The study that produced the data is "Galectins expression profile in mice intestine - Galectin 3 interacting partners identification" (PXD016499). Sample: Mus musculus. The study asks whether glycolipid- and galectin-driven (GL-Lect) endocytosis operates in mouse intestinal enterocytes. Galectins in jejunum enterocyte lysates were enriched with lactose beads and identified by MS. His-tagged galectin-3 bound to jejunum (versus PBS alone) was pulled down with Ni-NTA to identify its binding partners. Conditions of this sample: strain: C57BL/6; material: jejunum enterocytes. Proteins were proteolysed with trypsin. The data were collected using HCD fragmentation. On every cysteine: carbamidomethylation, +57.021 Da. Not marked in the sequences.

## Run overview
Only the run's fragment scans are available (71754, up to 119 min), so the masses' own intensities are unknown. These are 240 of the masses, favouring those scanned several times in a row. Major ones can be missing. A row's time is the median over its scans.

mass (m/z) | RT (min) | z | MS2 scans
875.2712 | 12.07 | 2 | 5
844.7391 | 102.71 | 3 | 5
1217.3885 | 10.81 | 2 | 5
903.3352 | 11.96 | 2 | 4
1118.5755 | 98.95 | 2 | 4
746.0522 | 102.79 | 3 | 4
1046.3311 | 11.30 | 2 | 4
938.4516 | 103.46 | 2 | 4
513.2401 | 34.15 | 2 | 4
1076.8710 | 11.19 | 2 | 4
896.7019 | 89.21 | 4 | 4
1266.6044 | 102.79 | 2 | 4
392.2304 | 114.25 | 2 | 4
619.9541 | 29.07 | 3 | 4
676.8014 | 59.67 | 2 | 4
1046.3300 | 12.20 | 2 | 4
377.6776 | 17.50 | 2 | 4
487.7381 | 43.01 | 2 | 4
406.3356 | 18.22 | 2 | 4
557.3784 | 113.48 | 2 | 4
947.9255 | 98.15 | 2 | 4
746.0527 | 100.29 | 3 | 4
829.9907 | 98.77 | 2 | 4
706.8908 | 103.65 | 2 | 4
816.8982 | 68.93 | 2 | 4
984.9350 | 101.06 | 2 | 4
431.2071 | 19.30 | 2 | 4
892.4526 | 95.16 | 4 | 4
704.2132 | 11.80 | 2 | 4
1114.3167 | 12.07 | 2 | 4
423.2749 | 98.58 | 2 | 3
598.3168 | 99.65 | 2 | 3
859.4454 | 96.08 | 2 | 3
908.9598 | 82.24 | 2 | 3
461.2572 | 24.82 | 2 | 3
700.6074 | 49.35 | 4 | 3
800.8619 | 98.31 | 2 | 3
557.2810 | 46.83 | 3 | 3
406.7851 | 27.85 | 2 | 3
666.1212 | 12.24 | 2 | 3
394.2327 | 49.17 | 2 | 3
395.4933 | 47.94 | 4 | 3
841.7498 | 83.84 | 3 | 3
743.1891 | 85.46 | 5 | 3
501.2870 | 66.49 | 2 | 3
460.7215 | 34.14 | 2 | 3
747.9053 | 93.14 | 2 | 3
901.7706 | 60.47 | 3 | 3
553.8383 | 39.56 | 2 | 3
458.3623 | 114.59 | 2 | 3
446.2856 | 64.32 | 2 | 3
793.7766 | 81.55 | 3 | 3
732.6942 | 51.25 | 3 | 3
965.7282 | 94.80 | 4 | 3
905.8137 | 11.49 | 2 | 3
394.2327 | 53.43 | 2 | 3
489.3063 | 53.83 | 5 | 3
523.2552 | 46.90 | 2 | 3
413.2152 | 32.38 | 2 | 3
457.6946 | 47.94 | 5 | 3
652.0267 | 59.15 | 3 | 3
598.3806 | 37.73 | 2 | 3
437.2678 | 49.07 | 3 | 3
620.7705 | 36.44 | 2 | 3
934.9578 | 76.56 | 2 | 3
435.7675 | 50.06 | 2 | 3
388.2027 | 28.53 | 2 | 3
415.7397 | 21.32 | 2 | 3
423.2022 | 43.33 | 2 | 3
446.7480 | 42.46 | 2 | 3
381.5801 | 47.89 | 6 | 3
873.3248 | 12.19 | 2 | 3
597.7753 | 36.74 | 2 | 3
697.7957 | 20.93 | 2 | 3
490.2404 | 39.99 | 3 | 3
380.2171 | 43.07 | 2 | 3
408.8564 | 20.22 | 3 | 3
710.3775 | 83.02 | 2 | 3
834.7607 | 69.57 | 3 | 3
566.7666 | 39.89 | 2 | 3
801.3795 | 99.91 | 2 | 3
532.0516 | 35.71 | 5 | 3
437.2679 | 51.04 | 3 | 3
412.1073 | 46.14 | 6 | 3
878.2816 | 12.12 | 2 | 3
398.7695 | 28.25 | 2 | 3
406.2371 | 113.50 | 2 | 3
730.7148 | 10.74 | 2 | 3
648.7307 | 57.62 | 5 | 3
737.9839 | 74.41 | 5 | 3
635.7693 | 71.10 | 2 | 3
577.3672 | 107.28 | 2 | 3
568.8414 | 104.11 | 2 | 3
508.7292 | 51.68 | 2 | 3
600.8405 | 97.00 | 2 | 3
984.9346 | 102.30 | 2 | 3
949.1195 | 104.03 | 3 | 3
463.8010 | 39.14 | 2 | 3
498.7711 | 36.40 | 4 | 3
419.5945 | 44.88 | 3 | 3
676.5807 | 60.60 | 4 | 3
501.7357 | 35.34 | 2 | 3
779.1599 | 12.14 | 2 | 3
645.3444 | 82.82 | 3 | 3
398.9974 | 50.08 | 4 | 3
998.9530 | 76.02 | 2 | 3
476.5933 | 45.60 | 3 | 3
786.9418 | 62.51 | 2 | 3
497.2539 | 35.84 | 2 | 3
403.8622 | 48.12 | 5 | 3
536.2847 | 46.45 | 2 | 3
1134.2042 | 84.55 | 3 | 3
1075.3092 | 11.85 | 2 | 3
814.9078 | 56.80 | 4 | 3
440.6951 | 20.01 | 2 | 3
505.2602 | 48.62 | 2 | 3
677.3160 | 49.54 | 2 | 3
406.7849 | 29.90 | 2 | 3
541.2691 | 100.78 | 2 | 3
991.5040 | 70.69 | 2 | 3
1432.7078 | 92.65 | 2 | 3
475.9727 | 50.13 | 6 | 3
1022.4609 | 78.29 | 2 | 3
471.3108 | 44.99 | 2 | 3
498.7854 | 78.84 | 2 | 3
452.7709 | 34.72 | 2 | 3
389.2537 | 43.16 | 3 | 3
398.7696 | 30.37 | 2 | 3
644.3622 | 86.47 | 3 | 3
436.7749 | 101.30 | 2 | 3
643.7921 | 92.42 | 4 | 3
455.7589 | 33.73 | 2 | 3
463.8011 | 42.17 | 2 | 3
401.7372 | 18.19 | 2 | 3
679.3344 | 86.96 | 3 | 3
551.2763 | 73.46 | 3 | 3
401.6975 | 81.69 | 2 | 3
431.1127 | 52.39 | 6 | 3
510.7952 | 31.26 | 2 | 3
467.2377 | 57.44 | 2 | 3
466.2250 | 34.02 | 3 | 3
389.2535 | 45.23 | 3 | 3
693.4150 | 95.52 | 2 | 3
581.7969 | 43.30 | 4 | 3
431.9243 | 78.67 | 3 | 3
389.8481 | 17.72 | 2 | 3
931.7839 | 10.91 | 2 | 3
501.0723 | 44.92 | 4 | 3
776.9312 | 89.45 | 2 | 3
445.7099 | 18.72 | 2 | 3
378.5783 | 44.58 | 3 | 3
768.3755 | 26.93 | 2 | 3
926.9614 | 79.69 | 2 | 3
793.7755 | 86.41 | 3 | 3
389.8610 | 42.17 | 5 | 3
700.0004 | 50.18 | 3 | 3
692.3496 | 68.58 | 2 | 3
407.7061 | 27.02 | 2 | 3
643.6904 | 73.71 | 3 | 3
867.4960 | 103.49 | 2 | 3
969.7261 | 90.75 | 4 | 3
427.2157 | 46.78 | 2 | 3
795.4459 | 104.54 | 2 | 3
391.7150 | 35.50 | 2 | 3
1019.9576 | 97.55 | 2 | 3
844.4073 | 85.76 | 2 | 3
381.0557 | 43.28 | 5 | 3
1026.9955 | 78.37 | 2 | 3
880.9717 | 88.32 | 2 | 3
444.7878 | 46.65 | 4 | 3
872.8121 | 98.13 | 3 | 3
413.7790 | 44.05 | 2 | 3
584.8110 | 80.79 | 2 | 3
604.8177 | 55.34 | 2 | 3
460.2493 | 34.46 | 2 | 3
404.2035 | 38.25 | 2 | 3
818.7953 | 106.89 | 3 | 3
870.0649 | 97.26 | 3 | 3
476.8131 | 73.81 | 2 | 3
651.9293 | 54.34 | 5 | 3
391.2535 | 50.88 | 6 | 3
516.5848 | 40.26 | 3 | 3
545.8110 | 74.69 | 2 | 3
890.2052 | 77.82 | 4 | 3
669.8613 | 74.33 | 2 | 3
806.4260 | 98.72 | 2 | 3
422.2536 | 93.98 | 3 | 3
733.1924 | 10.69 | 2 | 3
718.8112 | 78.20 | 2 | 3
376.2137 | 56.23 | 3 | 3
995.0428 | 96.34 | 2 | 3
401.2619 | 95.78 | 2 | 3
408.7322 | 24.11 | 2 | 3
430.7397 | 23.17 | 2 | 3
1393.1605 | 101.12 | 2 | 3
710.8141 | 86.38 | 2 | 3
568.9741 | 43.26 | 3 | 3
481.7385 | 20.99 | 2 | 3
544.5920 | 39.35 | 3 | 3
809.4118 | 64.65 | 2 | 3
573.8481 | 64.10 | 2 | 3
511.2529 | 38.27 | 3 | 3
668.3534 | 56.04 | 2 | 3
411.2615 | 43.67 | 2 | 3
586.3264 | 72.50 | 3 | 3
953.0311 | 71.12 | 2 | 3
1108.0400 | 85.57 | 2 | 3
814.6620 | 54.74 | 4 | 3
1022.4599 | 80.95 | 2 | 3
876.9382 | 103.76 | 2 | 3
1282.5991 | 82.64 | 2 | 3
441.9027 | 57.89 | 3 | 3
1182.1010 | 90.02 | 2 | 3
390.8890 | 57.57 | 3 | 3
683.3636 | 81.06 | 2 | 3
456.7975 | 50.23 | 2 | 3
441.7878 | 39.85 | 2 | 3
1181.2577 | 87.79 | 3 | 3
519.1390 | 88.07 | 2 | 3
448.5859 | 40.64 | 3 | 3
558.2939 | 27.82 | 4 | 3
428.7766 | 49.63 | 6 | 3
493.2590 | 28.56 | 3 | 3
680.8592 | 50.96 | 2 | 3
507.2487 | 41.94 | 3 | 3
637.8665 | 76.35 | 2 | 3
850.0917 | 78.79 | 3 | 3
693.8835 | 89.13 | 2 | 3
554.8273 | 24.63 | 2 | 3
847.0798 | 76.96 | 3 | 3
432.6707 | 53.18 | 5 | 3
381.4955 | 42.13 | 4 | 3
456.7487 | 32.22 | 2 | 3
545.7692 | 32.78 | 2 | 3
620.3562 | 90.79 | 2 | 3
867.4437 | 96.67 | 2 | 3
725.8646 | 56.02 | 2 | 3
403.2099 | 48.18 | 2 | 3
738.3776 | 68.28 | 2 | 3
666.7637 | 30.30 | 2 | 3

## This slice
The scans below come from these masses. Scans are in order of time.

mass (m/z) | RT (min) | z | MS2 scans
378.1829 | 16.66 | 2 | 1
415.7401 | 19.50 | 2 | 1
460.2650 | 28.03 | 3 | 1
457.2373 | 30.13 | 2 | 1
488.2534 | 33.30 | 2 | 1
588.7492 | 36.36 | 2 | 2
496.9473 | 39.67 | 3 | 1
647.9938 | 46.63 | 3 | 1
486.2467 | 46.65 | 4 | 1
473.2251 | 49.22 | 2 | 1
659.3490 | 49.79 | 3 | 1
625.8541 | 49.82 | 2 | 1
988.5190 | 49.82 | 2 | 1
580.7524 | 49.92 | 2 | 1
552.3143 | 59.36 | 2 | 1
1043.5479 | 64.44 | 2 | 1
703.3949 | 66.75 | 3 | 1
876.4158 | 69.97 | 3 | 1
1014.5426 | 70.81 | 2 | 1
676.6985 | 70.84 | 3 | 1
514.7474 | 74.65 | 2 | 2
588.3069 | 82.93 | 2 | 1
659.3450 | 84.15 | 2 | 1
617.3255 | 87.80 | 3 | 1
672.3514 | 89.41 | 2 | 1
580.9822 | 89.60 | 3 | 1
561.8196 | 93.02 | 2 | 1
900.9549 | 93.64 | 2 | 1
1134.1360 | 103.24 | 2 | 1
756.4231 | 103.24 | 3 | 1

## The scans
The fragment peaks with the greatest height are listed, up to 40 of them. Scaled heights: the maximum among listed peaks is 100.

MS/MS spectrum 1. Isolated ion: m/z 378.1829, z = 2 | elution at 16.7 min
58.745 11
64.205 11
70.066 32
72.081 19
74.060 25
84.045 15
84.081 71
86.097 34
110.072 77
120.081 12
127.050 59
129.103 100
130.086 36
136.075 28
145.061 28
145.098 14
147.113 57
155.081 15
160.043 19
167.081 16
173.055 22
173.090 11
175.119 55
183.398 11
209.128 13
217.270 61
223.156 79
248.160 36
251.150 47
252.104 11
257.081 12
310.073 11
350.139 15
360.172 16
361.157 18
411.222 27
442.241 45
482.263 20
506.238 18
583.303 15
Best match: GDTAYTK, firm, 99%
Fragment ions:
58.745 11 ?
64.205 11 ?
70.066 32 ?
72.081 19 ?
74.060 25 immonium T
84.045 15 ?
84.081 71 immonium K-NH3
86.097 34 ?
110.072 77 ?
120.081 12 ?
127.050 59 ?
129.103 100 y1-H2O
130.086 36 y1-NH3
136.075 28 immonium Y
145.061 28 a2
145.098 14 ?
147.113 57 y1
155.081 15 ?
160.043 19 ?
167.081 16 ?
173.055 22 b2
173.090 11 ?
175.119 55 ?
183.398 11 ?
209.128 13 ?
217.270 61 ?
223.156 79 ?
248.160 36 y2
251.150 47 ?
252.104 11 ?
257.081 12 ?
310.073 11 ?
350.139 15 ?
360.172 16 ?
361.157 18 ?
411.222 27 y3
442.241 45 ?
482.263 20 y4
506.238 18 ?
583.303 15 y5

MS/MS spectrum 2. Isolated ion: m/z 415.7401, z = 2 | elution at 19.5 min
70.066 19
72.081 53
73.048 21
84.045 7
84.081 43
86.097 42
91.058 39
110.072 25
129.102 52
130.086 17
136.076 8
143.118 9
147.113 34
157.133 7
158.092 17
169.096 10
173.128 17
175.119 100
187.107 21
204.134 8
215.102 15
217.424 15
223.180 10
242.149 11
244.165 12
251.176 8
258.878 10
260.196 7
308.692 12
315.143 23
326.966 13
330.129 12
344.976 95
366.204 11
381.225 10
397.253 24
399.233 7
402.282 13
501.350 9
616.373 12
Best match: VDDVVKR, firm, 99%
Fragment ions:
70.066 19 ?
72.081 53 immonium V
73.048 21 ?
84.045 7 ?
84.081 43 immonium K-NH3
86.097 42 ?
91.058 39 ?
110.072 25 ?
129.102 52 ?
130.086 17 ?
136.076 8 ?
143.118 9 ?
147.113 34 ?
157.133 7 ?
158.092 17 y1-NH3
169.096 10 ?
173.128 17 ?
175.119 100 y1
187.107 21 a2
204.134 8 ?
215.102 15 b2
217.424 15 ?
223.180 10 ?
242.149 11 ?
244.165 12 ?
251.176 8 y4++
258.878 10 ?
260.196 7 ?
308.692 12 y5++
315.143 23 ?
326.966 13 ?
330.129 12 b3
344.976 95 ?
366.204 11 y6++
381.225 10 ?
397.253 24 ?
399.233 7 ?
402.282 13 y3
501.350 9 y4
616.373 12 y5

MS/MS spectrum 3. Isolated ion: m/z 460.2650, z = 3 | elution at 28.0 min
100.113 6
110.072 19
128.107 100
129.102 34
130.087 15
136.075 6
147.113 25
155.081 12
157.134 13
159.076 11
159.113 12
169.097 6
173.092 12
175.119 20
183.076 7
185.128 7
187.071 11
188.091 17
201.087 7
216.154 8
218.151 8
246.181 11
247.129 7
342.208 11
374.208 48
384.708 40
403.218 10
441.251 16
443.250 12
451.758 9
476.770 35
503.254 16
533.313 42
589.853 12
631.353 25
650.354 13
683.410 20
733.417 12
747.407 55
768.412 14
Best match: EAILAIHKEAQR, firm, 99%
Fragment ions:
100.113 6 ?
110.072 19 immonium H
128.107 100 ?
129.102 34 ?
130.087 15 ?
136.075 6 ?
147.113 25 ?
155.081 12 ?
157.134 13 int(AI-CO)
159.076 11 ?
159.113 12 ?
169.097 6 ?
173.092 12 a2
175.119 20 y1
183.076 7 b2-H2O
185.128 7 int(AI)
187.071 11 ?
188.091 17 ?
201.087 7 b2
216.154 8 ?
218.151 8 ?
246.181 11 ?
247.129 7 ?
342.208 11 ?
374.208 48 ?
384.708 40 y6++
403.218 10 ?
441.251 16 y7++
443.250 12 ?
451.758 9 ?
476.770 35 y8++
503.254 16 y4
533.313 42 y9++
589.853 12 y10++
631.353 25 y5
650.354 13 ?
683.410 20 ?
733.417 12 ?
747.407 55 ?
768.412 14 y6

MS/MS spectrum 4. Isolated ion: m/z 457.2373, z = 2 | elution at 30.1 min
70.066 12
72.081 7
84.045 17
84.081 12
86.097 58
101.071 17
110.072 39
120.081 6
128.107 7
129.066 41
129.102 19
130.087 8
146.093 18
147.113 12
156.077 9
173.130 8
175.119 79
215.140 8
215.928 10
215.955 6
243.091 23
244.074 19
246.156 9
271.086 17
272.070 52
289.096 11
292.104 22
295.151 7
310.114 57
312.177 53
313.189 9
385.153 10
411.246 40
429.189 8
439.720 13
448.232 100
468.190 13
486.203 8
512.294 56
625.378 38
Best match: unknown

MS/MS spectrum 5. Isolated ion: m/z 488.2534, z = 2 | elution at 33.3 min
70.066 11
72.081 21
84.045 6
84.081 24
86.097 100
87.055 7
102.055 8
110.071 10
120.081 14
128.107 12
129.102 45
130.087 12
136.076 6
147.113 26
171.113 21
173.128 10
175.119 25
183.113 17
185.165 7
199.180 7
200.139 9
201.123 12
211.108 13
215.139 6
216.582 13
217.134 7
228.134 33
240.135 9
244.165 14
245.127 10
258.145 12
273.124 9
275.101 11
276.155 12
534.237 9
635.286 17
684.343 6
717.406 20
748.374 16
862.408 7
Best match: LNLTEEEK, firm, 99%
Fragment ions:
70.066 11 ?
72.081 21 ?
84.045 6 immonium E-H2O
84.081 24 immonium K-NH3
86.097 100 immonium L/I
87.055 7 immonium N
102.055 8 immonium E
110.071 10 ?
120.081 14 ?
128.107 12 ?
129.102 45 y1-H2O
130.087 12 y1-NH3
136.076 6 ?
147.113 26 y1
171.113 21 ?
173.128 10 ?
175.119 25 ?
183.113 17 ?
185.165 7 ?
199.180 7 ?
200.139 9 a2
201.123 12 ?
211.108 13 b2-NH3
215.139 6 int(LT)
216.582 13 ?
217.134 7 ?
228.134 33 b2
240.135 9 ?
244.165 14 ?
245.127 10 ?
258.145 12 y2-H2O
273.124 9 ?
275.101 11 ?
276.155 12 y2
534.237 9 y4
635.286 17 y5
684.343 6 ?
717.406 20 ?
748.374 16 y6
862.408 7 y7

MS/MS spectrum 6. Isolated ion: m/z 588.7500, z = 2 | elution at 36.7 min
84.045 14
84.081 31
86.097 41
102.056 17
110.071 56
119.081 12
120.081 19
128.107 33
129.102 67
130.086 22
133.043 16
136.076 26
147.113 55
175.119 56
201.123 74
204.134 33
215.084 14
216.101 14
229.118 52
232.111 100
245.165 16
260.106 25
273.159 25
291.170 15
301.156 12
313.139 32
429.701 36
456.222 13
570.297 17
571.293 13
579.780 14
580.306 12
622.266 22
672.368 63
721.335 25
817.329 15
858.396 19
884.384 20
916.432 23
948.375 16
Best match: VEMSDM[Oxidation]SFSK, good, 85%
Fragment ions:
84.045 14 immonium E-H2O
84.081 31 immonium K-NH3
86.097 41 ?
102.056 17 immonium E
110.071 56 ?
119.081 12 ?
120.081 19 immonium F
128.107 33 ?
129.102 67 y1-H2O
130.086 22 y1-NH3
133.043 16 ?
136.076 26 ?
147.113 55 y1
175.119 56 ?
201.123 74 a2
204.134 33 ?
215.084 14 ?
216.101 14 ?
229.118 52 b2
232.111 100 ?
245.165 16 ?
260.106 25 ?
273.159 25 ?
291.170 15 ?
301.156 12 ?
313.139 32 ?
429.701 36 ?
456.222 13 ?
570.297 17 ?
571.293 13 ?
579.780 14 ?
580.306 12 ?
622.266 22 ?
672.368 63 ?
721.335 25 ?
817.329 15 y7
858.396 19 ?
884.384 20 y8-CH4SO
916.432 23 ?
948.375 16 y8

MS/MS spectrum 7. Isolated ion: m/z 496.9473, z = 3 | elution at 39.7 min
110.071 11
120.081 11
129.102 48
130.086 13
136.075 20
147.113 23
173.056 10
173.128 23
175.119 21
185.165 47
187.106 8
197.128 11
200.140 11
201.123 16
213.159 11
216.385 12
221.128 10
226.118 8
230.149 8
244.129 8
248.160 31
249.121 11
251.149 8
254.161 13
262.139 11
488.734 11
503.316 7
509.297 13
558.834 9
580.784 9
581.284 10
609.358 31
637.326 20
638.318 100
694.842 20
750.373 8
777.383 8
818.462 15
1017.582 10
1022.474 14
Best match: DGVTVAKSIDLKDK, firm, 99%
Fragment ions:
110.071 11 ?
120.081 11 ?
129.102 48 y1-H2O
130.086 13 y1-NH3
136.075 20 ?
147.113 23 y1
173.056 10 b2
173.128 23 ?
175.119 21 ?
185.165 47 ?
187.106 8 y3-NH3++
197.128 11 ?
200.140 11 ?
201.123 16 ?
213.159 11 ?
216.385 12 ?
221.128 10 ?
226.118 8 ?
230.149 8 ?
244.129 8 a3
248.160 31 ?
249.121 11 ?
251.149 8 ?
254.161 13 ?
262.139 11 y2
488.734 11 ?
503.316 7 y4
509.297 13 y9++
558.834 9 y10++
580.784 9 ?
581.284 10 ?
609.358 31 y11++
637.326 20 ?
638.318 100 ?
694.842 20 ?
750.373 8 ?
777.383 8 ?
818.462 15 y7
1017.582 10 y9
1022.474 14 ?

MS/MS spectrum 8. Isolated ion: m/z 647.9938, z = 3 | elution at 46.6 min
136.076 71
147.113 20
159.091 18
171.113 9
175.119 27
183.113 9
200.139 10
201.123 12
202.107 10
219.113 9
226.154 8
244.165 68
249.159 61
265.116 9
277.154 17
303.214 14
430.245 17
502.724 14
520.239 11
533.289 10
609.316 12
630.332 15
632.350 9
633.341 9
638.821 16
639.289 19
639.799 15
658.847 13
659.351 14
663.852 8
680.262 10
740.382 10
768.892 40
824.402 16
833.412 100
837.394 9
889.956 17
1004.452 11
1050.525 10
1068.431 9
Best match: YLEGYVATLNRDDEKR, firm, 99%
Fragment ions:
136.076 71 immonium Y
147.113 20 ?
159.091 18 ?
171.113 9 int(VA)
175.119 27 y1
183.113 9 ?
200.139 10 ?
201.123 12 ?
202.107 10 ?
219.113 9 ?
226.154 8 ?
244.165 68 ?
249.159 61 a2
265.116 9 ?
277.154 17 b2
303.214 14 y2
430.245 17 ?
502.724 14 ?
520.239 11 ?
533.289 10 ?
609.316 12 y10++
630.332 15 ?
632.350 9 ?
633.341 9 ?
638.821 16 ?
639.289 19 ?
639.799 15 ?
658.847 13 y11++
659.351 14 y11++ M+1
663.852 8 ?
680.262 10 ?
740.382 10 y12++
768.892 40 y13++
824.402 16 y14-H2O++
833.412 100 y14++
837.394 9 ?
889.956 17 y15++
1004.452 11 ?
1050.525 10 ?
1068.431 9 ?

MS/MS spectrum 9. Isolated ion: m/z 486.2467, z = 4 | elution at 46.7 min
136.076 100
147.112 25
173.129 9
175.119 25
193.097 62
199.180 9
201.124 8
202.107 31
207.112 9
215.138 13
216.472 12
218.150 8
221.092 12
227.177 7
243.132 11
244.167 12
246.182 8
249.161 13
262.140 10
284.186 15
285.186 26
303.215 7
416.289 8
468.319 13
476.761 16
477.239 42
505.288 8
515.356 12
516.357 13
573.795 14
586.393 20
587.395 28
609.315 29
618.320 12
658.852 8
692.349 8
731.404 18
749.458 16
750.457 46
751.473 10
Same neutral mass as scan 8, in a different charge state and at about the same time. Recurring here: that scan's y1, y2, y10++ and y11++.
Best match: YLEGYVATLNRDDEKR, good, 90%
Fragment ions:
136.076 100 immonium Y
147.112 25 ?
173.129 9 ?
175.119 25 y1
193.097 62 ?
199.180 9 ?
201.124 8 ?
202.107 31 ?
207.112 9 ?
215.138 13 ?
216.472 12 ?
218.150 8 ?
221.092 12 ?
227.177 7 ?
243.132 11 ?
244.167 12 ?
246.182 8 ?
249.161 13 a2
262.140 10 ?
284.186 15 ?
285.186 26 ?
303.215 7 y2
416.289 8 ?
468.319 13 ?
476.761 16 ?
477.239 42 ?
505.288 8 ?
515.356 12 ?
516.357 13 ?
573.795 14 y9++
586.393 20 ?
587.395 28 ?
609.315 29 y10++
618.320 12 ?
658.852 8 y11++
692.349 8 ?
731.404 18 ?
749.458 16 ?
750.457 46 ?
751.473 10 ?
Further peaks fit a co-eluting peptide: GYYAVAVVK, 2+, precursor 485.27. Ions: y1 147.112, b2 221.092, y2 246.182, y4 416.289, y5 515.356, y6 586.393, y7 749.458

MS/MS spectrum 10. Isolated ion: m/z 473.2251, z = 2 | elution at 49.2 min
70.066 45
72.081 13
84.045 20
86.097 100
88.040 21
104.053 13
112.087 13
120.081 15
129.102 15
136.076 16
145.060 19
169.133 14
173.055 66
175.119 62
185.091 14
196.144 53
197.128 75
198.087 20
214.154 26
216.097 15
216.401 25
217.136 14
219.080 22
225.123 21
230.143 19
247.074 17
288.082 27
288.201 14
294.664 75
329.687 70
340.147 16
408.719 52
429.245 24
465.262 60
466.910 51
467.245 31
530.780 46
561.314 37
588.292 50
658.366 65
Best match: DGDPSWIR, firm, 98%
Fragment ions:
70.066 45 immonium P
72.081 13 ?
84.045 20 ?
86.097 100 immonium L/I
88.040 21 a1
104.053 13 ?
112.087 13 immonium R-NH3
120.081 15 ?
129.102 15 ?
136.076 16 ?
145.060 19 a2
169.133 14 ?
173.055 66 b2
175.119 62 y1
185.091 14 ?
196.144 53 ?
197.128 75 ?
198.087 20 ?
214.154 26 ?
216.097 15 ?
216.401 25 ?
217.136 14 ?
219.080 22 ?
225.123 21 ?
230.143 19 ?
247.074 17 ?
288.082 27 b3
288.201 14 y2
294.664 75 ?
329.687 70 y5++
340.147 16 ?
408.719 52 ?
429.245 24 ?
465.262 60 ?
466.910 51 ?
467.245 31 ?
530.780 46 ?
561.314 37 y4
588.292 50 ?
658.366 65 y5

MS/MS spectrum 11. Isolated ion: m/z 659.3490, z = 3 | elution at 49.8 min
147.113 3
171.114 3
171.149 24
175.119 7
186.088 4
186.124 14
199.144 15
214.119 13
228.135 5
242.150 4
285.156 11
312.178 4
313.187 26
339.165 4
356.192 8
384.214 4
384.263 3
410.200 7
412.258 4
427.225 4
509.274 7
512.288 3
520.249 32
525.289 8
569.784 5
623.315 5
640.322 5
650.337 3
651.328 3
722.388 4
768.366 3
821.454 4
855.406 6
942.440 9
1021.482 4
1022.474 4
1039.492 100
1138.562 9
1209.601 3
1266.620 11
Best match: VVNVANLGAVPSSQDNVHR, firm, 99%
Fragment ions:
147.113 3 ?
171.114 3 int(VA)
171.149 24 a2
175.119 7 y1
186.088 4 int(AN)
186.124 14 int(VN-CO)
199.144 15 b2
214.119 13 int(VN)
228.135 5 int(NL)
242.150 4 int(LGA)
285.156 11 int(NVA)
312.178 4 y2
313.187 26 b3
339.165 4 ?
356.192 8 int(ANLG)
384.214 4 ?
384.263 3 a4
410.200 7 ?
412.258 4 b4
427.225 4 ?
509.274 7 ?
512.288 3 ?
520.249 32 y9++
525.289 8 y4
569.784 5 y10++
623.315 5 ?
640.322 5 y5
650.337 3 ?
651.328 3 ?
722.388 4 ?
768.366 3 ?
821.454 4 b9-NH3
855.406 6 y7
942.440 9 y8
1021.482 4 y9-H2O
1022.474 4 y9-NH3
1039.492 100 y9
1138.562 9 y10
1209.601 3 y11
1266.620 11 y12

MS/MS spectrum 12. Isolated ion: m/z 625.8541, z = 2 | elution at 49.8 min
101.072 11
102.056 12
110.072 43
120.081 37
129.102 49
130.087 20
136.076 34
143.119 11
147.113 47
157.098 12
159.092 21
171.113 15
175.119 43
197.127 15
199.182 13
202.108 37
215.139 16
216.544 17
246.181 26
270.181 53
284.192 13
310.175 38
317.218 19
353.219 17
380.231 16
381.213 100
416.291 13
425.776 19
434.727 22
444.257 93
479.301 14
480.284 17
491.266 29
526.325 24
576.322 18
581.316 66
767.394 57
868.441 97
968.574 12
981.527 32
Best match: VGIITWHPTAR, firm, 99%
Fragment ions:
101.072 11 ?
102.056 12 ?
110.072 43 immonium H
120.081 37 ?
129.102 49 a2
130.087 20 ?
136.076 34 ?
143.119 11 int(GI-CO)
147.113 47 ?
157.098 12 b2
159.092 21 immonium W
171.113 15 int(GI)
175.119 43 y1
197.127 15 int(IT-H2O)
199.182 13 ?
202.108 37 ?
215.139 16 int(IT)
216.544 17 ?
246.181 26 ?
270.181 53 b3
284.192 13 ?
310.175 38 ?
317.218 19 ?
353.219 17 ?
380.231 16 ?
381.213 100 ?
416.291 13 ?
425.776 19 ?
434.727 22 y7++
444.257 93 y4
479.301 14 ?
480.284 17 ?
491.266 29 y8++
526.325 24 ?
576.322 18 y10++
581.316 66 y5
767.394 57 y6
868.441 97 y7
968.574 12 ?
981.527 32 y8

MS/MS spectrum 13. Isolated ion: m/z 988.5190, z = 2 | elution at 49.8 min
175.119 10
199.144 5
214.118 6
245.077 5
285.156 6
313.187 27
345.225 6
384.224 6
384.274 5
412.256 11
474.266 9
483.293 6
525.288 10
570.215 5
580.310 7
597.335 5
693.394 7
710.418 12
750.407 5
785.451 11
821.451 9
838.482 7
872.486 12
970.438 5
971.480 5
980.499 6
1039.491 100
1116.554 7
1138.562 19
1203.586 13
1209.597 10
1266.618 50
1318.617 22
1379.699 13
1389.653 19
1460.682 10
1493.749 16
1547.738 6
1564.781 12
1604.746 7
The same neutral mass as scan 11, at another charge and at about the same time. The peaks in common include that scan's b3, b4, y1, y4, y9, y10, y11 and y12.
Best match: VVNVANLGAVPSSQDNVHR, firm, 99%
Fragment ions:
175.119 10 y1
199.144 5 b2
214.118 6 int(VN)
245.077 5 ?
285.156 6 int(NVA)
313.187 27 b3
345.225 6 ?
384.224 6 int(VNVA)
384.274 5 ?
412.256 11 b4
474.266 9 ?
483.293 6 b5
525.288 10 y4
570.215 5 ?
580.310 7 b6-NH3
597.335 5 b6
693.394 7 b7-NH3
710.418 12 b7
750.407 5 b8-NH3
785.451 11 ?
821.451 9 b9-NH3
838.482 7 b9
872.486 12 ?
970.438 5 ?
971.480 5 ?
980.499 6 ?
1039.491 100 y9
1116.554 7 ?
1138.562 19 y10
1203.586 13 ?
1209.597 10 y11
1266.618 50 y12
1318.617 22 ?
1379.699 13 y13
1389.653 19 ?
1460.682 10 ?
1493.749 16 y14
1547.738 6 ?
1564.781 12 y15
1604.746 7 ?
Further peaks fit a co-eluting peptide: DEQGSAADSEDSPTIEAVR, 2+, precursor 988.94. Ions: b2 245.077, y3 345.225, y4 474.266, y7 785.451, y8 872.486, y10 1116.554, y11 1203.586, y12 1318.617, y13 1389.653, y14 1460.682, y16 1604.746

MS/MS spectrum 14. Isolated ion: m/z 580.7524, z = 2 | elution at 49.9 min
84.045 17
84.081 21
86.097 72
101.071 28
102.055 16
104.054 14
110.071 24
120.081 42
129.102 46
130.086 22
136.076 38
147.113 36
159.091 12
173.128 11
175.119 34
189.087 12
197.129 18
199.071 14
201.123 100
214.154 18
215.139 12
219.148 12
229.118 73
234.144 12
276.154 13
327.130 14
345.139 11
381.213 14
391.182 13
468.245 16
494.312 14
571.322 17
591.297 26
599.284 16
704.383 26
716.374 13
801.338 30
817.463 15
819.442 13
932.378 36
Relative to scan 6, the neutral mass is about 16.00 Da lighter. Shared peaks include that scan's b2 and y1. Moved by the same mass: scan 6's y7 to 801.338, y8 to 932.378.
Best match: VEMSDMSFSK, firm, 99%
Fragment ions:
84.045 17 immonium E-H2O
84.081 21 immonium K-NH3
86.097 72 ?
101.071 28 ?
102.055 16 immonium E
104.054 14 immonium M
110.071 24 ?
120.081 42 immonium F
129.102 46 y1-H2O
130.086 22 y1-NH3
136.076 38 ?
147.113 36 y1
159.091 12 ?
173.128 11 ?
175.119 34 ?
189.087 12 ?
197.129 18 ?
199.071 14 ?
201.123 100 a2
214.154 18 ?
215.139 12 ?
219.148 12 ?
229.118 73 b2
234.144 12 y2
276.154 13 ?
327.130 14 ?
345.139 11 ?
381.213 14 y3
391.182 13 ?
468.245 16 y4
494.312 14 ?
571.322 17 ?
591.297 26 ?
599.284 16 y5
704.383 26 ?
716.374 13 ?
801.338 30 y7
817.463 15 ?
819.442 13 ?
932.378 36 y8

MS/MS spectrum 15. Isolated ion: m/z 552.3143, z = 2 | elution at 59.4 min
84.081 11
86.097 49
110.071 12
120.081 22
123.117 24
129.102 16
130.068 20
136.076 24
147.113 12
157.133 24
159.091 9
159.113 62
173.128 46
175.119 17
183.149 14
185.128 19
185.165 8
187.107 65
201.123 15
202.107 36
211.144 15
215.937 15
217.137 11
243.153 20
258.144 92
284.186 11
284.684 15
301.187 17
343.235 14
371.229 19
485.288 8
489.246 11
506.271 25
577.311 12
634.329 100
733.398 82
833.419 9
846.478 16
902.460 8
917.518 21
Best match: SVAIVGAPFSR, firm, 99%
Fragment ions:
84.081 11 ?
86.097 49 immonium L/I
110.071 12 ?
120.081 22 immonium F
123.117 24 ?
129.102 16 ?
130.068 20 ?
136.076 24 ?
147.113 12 ?
157.133 24 int(AI-CO)
159.091 9 ?
159.113 62 a2
173.128 46 ?
175.119 17 y1
183.149 14 ?
185.128 19 int(AI)
185.165 8 ?
187.107 65 b2
201.123 15 ?
202.107 36 ?
211.144 15 ?
215.937 15 ?
217.137 11 ?
243.153 20 ?
258.144 92 b3
284.186 11 ?
284.684 15 ?
301.187 17 ?
343.235 14 a4
371.229 19 b4
485.288 8 ?
489.246 11 y4-NH3
506.271 25 y4
577.311 12 y5
634.329 100 y6
733.398 82 y7
833.419 9 ?
846.478 16 y8
902.460 8 ?
917.518 21 y9

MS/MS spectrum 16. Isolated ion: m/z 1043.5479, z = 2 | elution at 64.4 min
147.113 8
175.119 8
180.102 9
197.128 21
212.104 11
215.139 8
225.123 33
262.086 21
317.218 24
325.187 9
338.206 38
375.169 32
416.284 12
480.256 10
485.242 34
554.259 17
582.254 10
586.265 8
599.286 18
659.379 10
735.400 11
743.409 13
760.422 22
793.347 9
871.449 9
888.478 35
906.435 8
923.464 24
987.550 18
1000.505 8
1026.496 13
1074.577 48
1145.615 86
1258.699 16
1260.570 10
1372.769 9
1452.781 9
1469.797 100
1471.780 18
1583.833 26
Best match: [Acetyl]-TVLM[Oxidation]NPNIASVQTNEVGLK, tentative, 50%
Fragment ions:
147.113 8 y1
175.119 8 ?
180.102 9 ?
197.128 21 ?
212.104 11 int(NP)
215.139 8 a2
225.123 33 b2-H2O
262.086 21 int(M[Oxidation]N)
317.218 24 y3
325.187 9 int(PNI)
338.206 38 b3-H2O
375.169 32 int(LM[Oxidation]N)
416.284 12 y4
480.256 10 ?
485.242 34 b4-H2O
554.259 17 ?
582.254 10 ?
586.265 8 ?
599.286 18 b5-H2O
659.379 10 ?
735.400 11 y14++
743.409 13 ?
760.422 22 y7
793.347 9 ?
871.449 9 y8-NH3
888.478 35 y8
906.435 8 ?
923.464 24 b8-H2O
987.550 18 y9
1000.505 8 ?
1026.496 13 ?
1074.577 48 y10
1145.615 86 y11
1258.699 16 y12
1260.570 10 ?
1372.769 9 ?
1452.781 9 y14-NH3
1469.797 100 y14
1471.780 18 ?
1583.833 26 y15

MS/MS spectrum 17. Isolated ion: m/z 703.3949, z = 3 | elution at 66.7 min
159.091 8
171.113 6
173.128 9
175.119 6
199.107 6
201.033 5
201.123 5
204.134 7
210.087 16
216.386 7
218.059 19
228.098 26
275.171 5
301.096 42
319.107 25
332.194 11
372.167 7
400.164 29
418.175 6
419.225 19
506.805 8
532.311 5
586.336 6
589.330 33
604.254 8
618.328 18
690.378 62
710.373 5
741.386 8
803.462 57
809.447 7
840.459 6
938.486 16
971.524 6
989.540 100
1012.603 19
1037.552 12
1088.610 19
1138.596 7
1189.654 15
Best match: KPAASQSAVQGAPGSVLEILGK, tentative, 60%
Fragment ions:
159.091 8 ?
171.113 6 ?
173.128 9 ?
175.119 6 ?
199.107 6 ?
201.033 5 ?
201.123 5 ?
204.134 7 y2
210.087 16 ?
216.386 7 ?
218.059 19 ?
228.098 26 ?
275.171 5 ?
301.096 42 ?
319.107 25 ?
332.194 11 ?
372.167 7 ?
400.164 29 ?
418.175 6 ?
419.225 19 ?
506.805 8 y10++
532.311 5 ?
586.336 6 ?
589.330 33 ?
604.254 8 ?
618.328 18 ?
690.378 62 ?
710.373 5 ?
741.386 8 b8
803.462 57 ?
809.447 7 ?
840.459 6 b9
938.486 16 ?
971.524 6 ?
989.540 100 ?
1012.603 19 y10
1037.552 12 ?
1088.610 19 ?
1138.596 7 ?
1189.654 15 ?

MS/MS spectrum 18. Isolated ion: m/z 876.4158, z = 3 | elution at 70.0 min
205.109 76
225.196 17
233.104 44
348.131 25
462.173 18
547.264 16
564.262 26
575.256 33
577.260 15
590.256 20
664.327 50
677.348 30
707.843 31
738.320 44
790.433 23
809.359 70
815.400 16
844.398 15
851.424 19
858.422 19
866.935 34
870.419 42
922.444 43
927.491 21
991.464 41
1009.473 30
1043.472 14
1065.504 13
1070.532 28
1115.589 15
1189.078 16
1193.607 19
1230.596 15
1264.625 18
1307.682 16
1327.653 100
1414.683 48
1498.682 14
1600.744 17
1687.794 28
Best match: none found

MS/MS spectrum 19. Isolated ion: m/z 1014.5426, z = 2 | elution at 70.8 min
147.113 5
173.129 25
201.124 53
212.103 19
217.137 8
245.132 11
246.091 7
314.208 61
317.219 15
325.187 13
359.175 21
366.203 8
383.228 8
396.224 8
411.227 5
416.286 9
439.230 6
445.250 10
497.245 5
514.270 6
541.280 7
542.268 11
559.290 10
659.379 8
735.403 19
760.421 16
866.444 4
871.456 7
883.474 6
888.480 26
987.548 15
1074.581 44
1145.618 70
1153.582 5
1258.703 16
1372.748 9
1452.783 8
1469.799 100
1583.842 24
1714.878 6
Best match: TVLMNPNIASVQTNEVGLK, firm, 99%
Fragment ions:
147.113 5 y1
173.129 25 a2
201.124 53 b2
212.103 19 int(NP)
217.137 8 int(LM-CO)
245.132 11 int(LM)
246.091 7 int(MN)
314.208 61 b3
317.219 15 y3
325.187 13 int(PNI)
359.175 21 int(LMN)
366.203 8 ?
383.228 8 ?
396.224 8 int(PNIA)
411.227 5 ?
416.286 9 y4
439.230 6 int(NPNI)
445.250 10 b4
497.245 5 ?
514.270 6 ?
541.280 7 b5-H2O
542.268 11 b5-NH3
559.290 10 b5
659.379 8 y6
735.403 19 y14++
760.421 16 y7
866.444 4 b8-NH3
871.456 7 y8-NH3
883.474 6 b8
888.480 26 y8
987.548 15 y9
1074.581 44 y10
1145.618 70 y11
1153.582 5 ?
1258.703 16 y12
1372.748 9 y13
1452.783 8 y14-NH3
1469.799 100 y14
1583.842 24 y15
1714.878 6 y16

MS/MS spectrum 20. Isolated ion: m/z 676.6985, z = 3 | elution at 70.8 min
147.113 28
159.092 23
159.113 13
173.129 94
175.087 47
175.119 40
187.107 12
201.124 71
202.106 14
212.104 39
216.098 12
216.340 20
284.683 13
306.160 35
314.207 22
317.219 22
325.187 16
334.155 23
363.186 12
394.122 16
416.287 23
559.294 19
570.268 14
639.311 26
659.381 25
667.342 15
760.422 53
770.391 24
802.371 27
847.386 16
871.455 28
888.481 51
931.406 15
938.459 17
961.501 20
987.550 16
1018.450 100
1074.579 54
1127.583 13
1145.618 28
Same neutral mass as scan 19, at another charge and at about the same time. Shared peaks include that scan's y1, y3, y4, y7, y8, y9, y10 and y11.
Best match: TVLMNPNIASVQTNEVGLK, firm, 99%
Fragment ions:
147.113 28 y1
159.092 23 ?
159.113 13 y3++
173.129 94 a2
175.087 47 ?
175.119 40 ?
187.107 12 int(SV)
201.124 71 b2
202.106 14 ?
212.104 39 int(NP)
216.098 12 int(TN)
216.340 20 ?
284.683 13 ?
306.160 35 ?
314.207 22 b3
317.219 22 y3
325.187 16 int(PNI)
334.155 23 ?
363.186 12 ?
394.122 16 ?
416.287 23 y4
559.294 19 b5
570.268 14 ?
639.311 26 ?
659.381 25 ?
667.342 15 ?
760.422 53 y7
770.391 24 b7
802.371 27 ?
847.386 16 ?
871.455 28 y8-NH3
888.481 51 y8
931.406 15 ?
938.459 17 ?
961.501 20 ?
987.550 16 y9
1018.450 100 ?
1074.579 54 y10
1127.583 13 ?
1145.618 28 y11

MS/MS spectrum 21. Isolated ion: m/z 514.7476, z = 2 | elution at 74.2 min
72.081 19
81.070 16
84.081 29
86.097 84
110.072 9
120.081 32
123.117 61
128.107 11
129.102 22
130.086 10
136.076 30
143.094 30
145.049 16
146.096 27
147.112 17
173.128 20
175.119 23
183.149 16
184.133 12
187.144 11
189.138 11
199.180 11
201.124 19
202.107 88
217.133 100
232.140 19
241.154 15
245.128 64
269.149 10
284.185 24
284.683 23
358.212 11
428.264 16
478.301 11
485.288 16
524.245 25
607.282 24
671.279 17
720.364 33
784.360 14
Best match: [Delta:H(2)C(2)]-FALM[Oxidation]YEGR, fair, 80%
Fragment ions:
72.081 19 ?
81.070 16 ?
84.081 29 ?
86.097 84 immonium L/I
110.072 9 ?
120.081 32 immonium F
123.117 61 ?
128.107 11 ?
129.102 22 ?
130.086 10 ?
136.076 30 immonium Y
143.094 30 ?
145.049 16 ?
146.096 27 a1
147.112 17 ?
173.128 20 ?
175.119 23 y1
183.149 16 ?
184.133 12 ?
187.144 11 ?
189.138 11 ?
199.180 11 ?
201.124 19 ?
202.107 88 ?
217.133 100 a2
232.140 19 y2
241.154 15 ?
245.128 64 b2
269.149 10 ?
284.185 24 ?
284.683 23 ?
358.212 11 b3
428.264 16 ?
478.301 11 ?
485.288 16 ?
524.245 25 y4
607.282 24 y5-CH4SO
671.279 17 y5
720.364 33 y6-CH4SO
784.360 14 y6

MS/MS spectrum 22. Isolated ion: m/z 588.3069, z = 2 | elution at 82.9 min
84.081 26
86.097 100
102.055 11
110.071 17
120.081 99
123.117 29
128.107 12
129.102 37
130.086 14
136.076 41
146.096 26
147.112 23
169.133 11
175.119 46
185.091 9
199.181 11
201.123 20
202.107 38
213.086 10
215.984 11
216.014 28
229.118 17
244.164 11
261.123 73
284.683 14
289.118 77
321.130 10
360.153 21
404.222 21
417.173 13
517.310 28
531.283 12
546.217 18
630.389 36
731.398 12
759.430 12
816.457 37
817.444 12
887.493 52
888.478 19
Best match: [Delta:H(2)C(2)]-FDAGELITQR, good, 90%
Fragment ions:
84.081 26 ?
86.097 100 immonium L/I
102.055 11 immonium E
110.071 17 ?
120.081 99 immonium F
123.117 29 ?
128.107 12 ?
129.102 37 ?
130.086 14 ?
136.076 41 ?
146.096 26 a1
147.112 23 ?
169.133 11 ?
175.119 46 y1
185.091 9 ?
199.181 11 ?
201.123 20 ?
202.107 38 ?
213.086 10 ?
215.984 11 ?
216.014 28 ?
229.118 17 ?
244.164 11 ?
261.123 73 a2
284.683 14 ?
289.118 77 b2
321.130 10 ?
360.153 21 b3
404.222 21 y3
417.173 13 b4
517.310 28 y4
531.283 12 ?
546.217 18 b5
630.389 36 y5
731.398 12 ?
759.430 12 y6
816.457 37 y7
817.444 12 ?
887.493 52 y8
888.478 19 ?

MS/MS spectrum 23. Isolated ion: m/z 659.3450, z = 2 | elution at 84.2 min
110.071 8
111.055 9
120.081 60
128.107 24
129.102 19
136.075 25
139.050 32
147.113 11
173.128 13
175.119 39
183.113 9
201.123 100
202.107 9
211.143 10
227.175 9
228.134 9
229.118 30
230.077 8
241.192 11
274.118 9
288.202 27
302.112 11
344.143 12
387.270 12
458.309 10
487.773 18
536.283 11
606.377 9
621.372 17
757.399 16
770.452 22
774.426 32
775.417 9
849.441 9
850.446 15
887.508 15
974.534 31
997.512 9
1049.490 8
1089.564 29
Best match: DLDSLH[Oxidation]SFVLR, good, 90%
Fragment ions:
110.071 8 immonium H
111.055 9 ?
120.081 60 immonium F
128.107 24 ?
129.102 19 ?
136.075 25 ?
139.050 32 ?
147.113 11 ?
173.128 13 ?
175.119 39 y1
183.113 9 ?
201.123 100 a2
202.107 9 ?
211.143 10 ?
227.175 9 ?
228.134 9 ?
229.118 30 b2
230.077 8 ?
241.192 11 ?
274.118 9 ?
288.202 27 y2
302.112 11 ?
344.143 12 b3
387.270 12 y3
458.309 10 ?
487.773 18 y8++
536.283 11 y9-H2O++
606.377 9 ?
621.372 17 y5
757.399 16 y6-NH3
770.452 22 ?
774.426 32 y6
775.417 9 ?
849.441 9 ?
850.446 15 ?
887.508 15 y7
974.534 31 y8
997.512 9 ?
1049.490 8 ?
1089.564 29 y9

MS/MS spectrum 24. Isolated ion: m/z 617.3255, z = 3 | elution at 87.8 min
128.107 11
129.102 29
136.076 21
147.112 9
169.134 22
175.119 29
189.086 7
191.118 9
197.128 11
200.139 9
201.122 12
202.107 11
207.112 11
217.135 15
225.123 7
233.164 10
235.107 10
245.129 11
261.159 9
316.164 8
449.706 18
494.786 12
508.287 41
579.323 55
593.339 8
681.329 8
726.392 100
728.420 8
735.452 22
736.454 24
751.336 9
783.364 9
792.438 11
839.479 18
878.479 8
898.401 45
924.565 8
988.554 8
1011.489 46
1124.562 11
Best match: FGVEHNVDIIFASFVR, good, 90%
Fragment ions:
128.107 11 ?
129.102 29 ?
136.076 21 ?
147.112 9 ?
169.134 22 ?
175.119 29 y1
189.086 7 ?
191.118 9 ?
197.128 11 ?
200.139 9 ?
201.122 12 ?
202.107 11 ?
207.112 11 int(SF-CO)
217.135 15 ?
225.123 7 ?
233.164 10 int(IF-CO)
235.107 10 int(SF)
245.129 11 ?
261.159 9 int(IF)
316.164 8 ?
449.706 18 b8++
494.786 12 ?
508.287 41 y4
579.323 55 y5
593.339 8 ?
681.329 8 ?
726.392 100 y6
728.420 8 ?
735.452 22 ?
736.454 24 ?
751.336 9 ?
783.364 9 ?
792.438 11 ?
839.479 18 y7
878.479 8 ?
898.401 45 b8
924.565 8 ?
988.554 8 ?
1011.489 46 b9
1124.562 11 b10

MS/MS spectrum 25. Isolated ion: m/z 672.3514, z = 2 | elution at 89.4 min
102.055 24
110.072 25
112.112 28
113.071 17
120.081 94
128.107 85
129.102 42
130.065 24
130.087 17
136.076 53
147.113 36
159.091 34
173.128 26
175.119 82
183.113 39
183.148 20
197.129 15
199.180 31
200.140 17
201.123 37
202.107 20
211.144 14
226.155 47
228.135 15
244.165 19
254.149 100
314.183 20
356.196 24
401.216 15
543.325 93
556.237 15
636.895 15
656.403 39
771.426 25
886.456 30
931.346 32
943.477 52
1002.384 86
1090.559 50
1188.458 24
Best match: [Delta:H(2)C(2)]-LNFGDDIPSALR, good, 85%
Fragment ions:
102.055 24 ?
110.072 25 ?
112.112 28 a1
113.071 17 ?
120.081 94 immonium F
128.107 85 ?
129.102 42 ?
130.065 24 ?
130.087 17 ?
136.076 53 ?
147.113 36 ?
159.091 34 ?
173.128 26 ?
175.119 82 y1
183.113 39 ?
183.148 20 int(IP-CO)
197.129 15 ?
199.180 31 ?
200.140 17 ?
201.123 37 ?
202.107 20 ?
211.144 14 int(IP)
226.155 47 a2
228.135 15 ?
244.165 19 ?
254.149 100 b2
314.183 20 ?
356.196 24 ?
401.216 15 b3
543.325 93 y5
556.237 15 b5-NH3
636.895 15 ?
656.403 39 y6
771.426 25 y7
886.456 30 y8
931.346 32 ?
943.477 52 y9
1002.384 86 ?
1090.559 50 y10
1188.458 24 ?

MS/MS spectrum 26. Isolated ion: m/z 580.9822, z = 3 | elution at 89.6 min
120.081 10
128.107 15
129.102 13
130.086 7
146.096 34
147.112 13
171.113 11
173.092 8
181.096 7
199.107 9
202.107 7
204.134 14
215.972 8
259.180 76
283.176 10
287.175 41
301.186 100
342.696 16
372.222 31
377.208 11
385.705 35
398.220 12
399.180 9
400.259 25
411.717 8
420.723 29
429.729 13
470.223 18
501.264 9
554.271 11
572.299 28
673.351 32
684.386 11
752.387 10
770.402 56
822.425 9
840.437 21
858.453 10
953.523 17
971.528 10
Best match: [Delta:H(2)C(2)]-LFIFHSSLPTAEAPGK, good, 85%
Fragment ions:
120.081 10 immonium F
128.107 15 ?
129.102 13 y1-H2O
130.086 7 y1-NH3
146.096 34 ?
147.112 13 y1
171.113 11 int(PT-CO)
173.092 8 int(TA)
181.096 7 int(PT-H2O)
199.107 9 int(PT)
202.107 7 ?
204.134 14 y2
215.972 8 ?
259.180 76 a2
283.176 10 y3-H2O
287.175 41 b2
301.186 100 y3
342.696 16 b5++
372.222 31 y4
377.208 11 b6-H2O++
385.705 35 y8++
398.220 12 int(IFH)
399.180 9 ?
400.259 25 b3
411.717 8 ?
420.723 29 b7-H2O++
429.729 13 b7++
470.223 18 int(PTAEA)
501.264 9 y5
554.271 11 ?
572.299 28 y6
673.351 32 y7
684.386 11 b5
752.387 10 y8-H2O
770.402 56 y8
822.425 9 ?
840.437 21 b7-H2O
858.453 10 b7
953.523 17 b8-H2O
971.528 10 b8

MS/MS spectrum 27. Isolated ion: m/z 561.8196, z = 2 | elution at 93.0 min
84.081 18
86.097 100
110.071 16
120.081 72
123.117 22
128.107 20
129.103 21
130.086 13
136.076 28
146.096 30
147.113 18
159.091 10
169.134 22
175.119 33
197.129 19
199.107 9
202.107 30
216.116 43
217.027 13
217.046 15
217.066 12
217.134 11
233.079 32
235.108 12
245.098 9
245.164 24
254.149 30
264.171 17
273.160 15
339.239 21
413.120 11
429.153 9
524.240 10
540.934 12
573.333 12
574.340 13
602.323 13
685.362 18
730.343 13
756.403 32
Best match: [Delta:H(2)C(2)]-LGGIAYFLSR, good, 85%
Fragment ions:
84.081 18 ?
86.097 100 immonium L/I
110.071 16 ?
120.081 72 immonium F
123.117 22 ?
128.107 20 ?
129.103 21 ?
130.086 13 ?
136.076 28 immonium Y
146.096 30 ?
147.113 18 ?
159.091 10 ?
169.134 22 a2
175.119 33 y1
197.129 19 b2
199.107 9 ?
202.107 30 ?
216.116 43 ?
217.027 13 ?
217.046 15 ?
217.066 12 ?
217.134 11 ?
233.079 32 ?
235.108 12 int(AY)
245.098 9 ?
245.164 24 ?
254.149 30 b3
264.171 17 ?
273.160 15 ?
339.239 21 ?
413.120 11 ?
429.153 9 ?
524.240 10 ?
540.934 12 ?
573.333 12 ?
574.340 13 ?
602.323 13 ?
685.362 18 y5
730.343 13 ?
756.403 32 y6

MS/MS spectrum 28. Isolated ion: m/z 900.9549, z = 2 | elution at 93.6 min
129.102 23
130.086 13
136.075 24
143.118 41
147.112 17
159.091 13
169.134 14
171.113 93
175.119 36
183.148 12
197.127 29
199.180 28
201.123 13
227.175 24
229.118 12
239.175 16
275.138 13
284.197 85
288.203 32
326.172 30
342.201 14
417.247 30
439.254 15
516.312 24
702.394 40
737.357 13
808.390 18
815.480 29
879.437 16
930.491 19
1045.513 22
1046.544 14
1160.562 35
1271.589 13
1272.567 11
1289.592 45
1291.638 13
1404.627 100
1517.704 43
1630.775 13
Best match: AVLLDEDDDLWVELR, firm, 99%
Fragment ions:
129.102 23 ?
130.086 13 ?
136.075 24 ?
143.118 41 a2
147.112 17 ?
159.091 13 immonium W
169.134 14 ?
171.113 93 b2
175.119 36 y1
183.148 12 ?
197.127 29 ?
199.180 28 int(LL-CO)
201.123 13 int(LD-CO)
227.175 24 int(LL)
229.118 12 int(LD)
239.175 16 ?
275.138 13 ?
284.197 85 b3
288.203 32 y2
326.172 30 ?
342.201 14 int(LLD)
417.247 30 y3
439.254 15 ?
516.312 24 y4
702.394 40 y5
737.357 13 ?
808.390 18 ?
815.480 29 y6
879.437 16 ?
930.491 19 y7
1045.513 22 y8
1046.544 14 ?
1160.562 35 y9
1271.589 13 y10-H2O
1272.567 11 y10-NH3
1289.592 45 y10
1291.638 13 ?
1404.627 100 y11
1517.704 43 y12
1630.775 13 y13

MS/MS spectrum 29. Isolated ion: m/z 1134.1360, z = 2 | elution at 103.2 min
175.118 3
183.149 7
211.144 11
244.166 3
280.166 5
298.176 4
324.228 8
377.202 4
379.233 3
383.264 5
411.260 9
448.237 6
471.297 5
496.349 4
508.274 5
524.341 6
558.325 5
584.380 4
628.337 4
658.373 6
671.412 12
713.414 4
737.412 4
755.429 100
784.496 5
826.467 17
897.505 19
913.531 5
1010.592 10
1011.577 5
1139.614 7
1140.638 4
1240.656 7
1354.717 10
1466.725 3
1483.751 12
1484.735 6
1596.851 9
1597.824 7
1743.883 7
Best match: LSPLLFLENTEIAAPPLAETK, firm, 99%
Fragment ions:
175.118 3 ?
183.149 7 int(PL-CO)
211.144 11 int(PL)
244.166 3 ?
280.166 5 b3-H2O
298.176 4 b3
324.228 8 int(PLL)
377.202 4 y3
379.233 3 int(APPL)
383.264 5 a4
411.260 9 b4
448.237 6 y4
471.297 5 int(PLLF)
496.349 4 a5
508.274 5 int(PPLAE)
524.341 6 b5
558.325 5 ?
584.380 4 int(PLLFL)
628.337 4 ?
658.373 6 y6
671.412 12 b6
713.414 4 ?
737.412 4 y7-H2O
755.429 100 y7
784.496 5 b7
826.467 17 y8
897.505 19 y9
913.531 5 b8
1010.592 10 y10
1011.577 5 ?
1139.614 7 y11
1140.638 4 ?
1240.656 7 y12
1354.717 10 y13
1466.725 3 y14-NH3
1483.751 12 y14
1484.735 6 ?
1596.851 9 y15
1597.824 7 ?
1743.883 7 y16

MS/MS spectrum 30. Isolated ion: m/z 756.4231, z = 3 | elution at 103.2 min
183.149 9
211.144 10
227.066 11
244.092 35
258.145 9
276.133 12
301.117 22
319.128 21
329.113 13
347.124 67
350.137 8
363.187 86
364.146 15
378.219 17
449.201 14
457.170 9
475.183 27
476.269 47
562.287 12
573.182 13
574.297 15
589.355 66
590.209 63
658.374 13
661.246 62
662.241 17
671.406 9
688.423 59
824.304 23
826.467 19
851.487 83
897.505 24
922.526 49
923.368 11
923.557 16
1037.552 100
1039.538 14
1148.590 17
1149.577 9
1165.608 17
Same neutral mass as scan 29, in a different charge state and at about the same time. Shared peaks include that scan's b6, y6, y8 and y9.
Best match: LSPLLFLENTEIAAPPLAETK, good, 90%
Fragment ions:
183.149 9 ?
211.144 10 ?
227.066 11 ?
244.092 35 ?
258.145 9 ?
276.133 12 ?
301.117 22 ?
319.128 21 ?
329.113 13 ?
347.124 67 ?
350.137 8 ?
363.187 86 ?
364.146 15 ?
378.219 17 y7++
449.201 14 ?
457.170 9 ?
475.183 27 ?
476.269 47 ?
562.287 12 ?
573.182 13 ?
574.297 15 ?
589.355 66 ?
590.209 63 ?
658.374 13 y6
661.246 62 ?
662.241 17 ?
671.406 9 b6
688.423 59 ?
824.304 23 ?
826.467 19 y8
851.487 83 ?
897.505 24 y9
922.526 49 ?
923.368 11 ?
923.557 16 ?
1037.552 100 ?
1039.538 14 ?
1148.590 17 ?
1149.577 9 ?
1165.608 17 ?

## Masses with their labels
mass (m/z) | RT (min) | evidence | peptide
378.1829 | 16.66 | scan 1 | GDTAYTK
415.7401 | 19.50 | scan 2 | VDDVVKR
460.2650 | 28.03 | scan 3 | EAILAIHKEAQR
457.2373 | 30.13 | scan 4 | not assigned
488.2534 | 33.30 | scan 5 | LNLTEEEK
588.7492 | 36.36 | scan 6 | VEMSDM[Oxidation]SFSK
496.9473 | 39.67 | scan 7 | DGVTVAKSIDLKDK
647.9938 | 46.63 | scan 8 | YLEGYVATLNRDDEKR
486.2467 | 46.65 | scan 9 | YLEGYVATLNRDDEKR
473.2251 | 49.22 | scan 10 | DGDPSWIR
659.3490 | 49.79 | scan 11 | VVNVANLGAVPSSQDNVHR
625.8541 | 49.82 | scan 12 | VGIITWHPTAR
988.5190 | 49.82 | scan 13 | VVNVANLGAVPSSQDNVHR
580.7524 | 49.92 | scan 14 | VEMSDMSFSK
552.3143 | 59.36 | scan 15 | SVAIVGAPFSR
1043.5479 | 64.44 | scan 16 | [Acetyl]-TVLM[Oxidation]NPNIASVQTNEVGLK (uncertain)
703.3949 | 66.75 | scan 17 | KPAASQSAVQGAPGSVLEILGK (uncertain)
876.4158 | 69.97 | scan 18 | not assigned
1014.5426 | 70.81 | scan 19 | TVLMNPNIASVQTNEVGLK
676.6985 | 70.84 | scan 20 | TVLMNPNIASVQTNEVGLK
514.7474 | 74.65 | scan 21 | [Delta:H(2)C(2)]-FALM[Oxidation]YEGR (uncertain)
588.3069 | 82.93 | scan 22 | [Delta:H(2)C(2)]-FDAGELITQR
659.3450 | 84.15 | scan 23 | DLDSLH[Oxidation]SFVLR
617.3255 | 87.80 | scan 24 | FGVEHNVDIIFASFVR
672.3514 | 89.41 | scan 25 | [Delta:H(2)C(2)]-LNFGDDIPSALR
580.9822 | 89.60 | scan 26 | [Delta:H(2)C(2)]-LFIFHSSLPTAEAPGK
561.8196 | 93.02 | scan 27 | [Delta:H(2)C(2)]-LGGIAYFLSR
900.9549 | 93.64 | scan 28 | AVLLDEDDDLWVELR
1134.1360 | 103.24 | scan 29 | LSPLLFLENTEIAAPPLAETK
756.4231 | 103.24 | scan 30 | LSPLLFLENTEIAAPPLAETK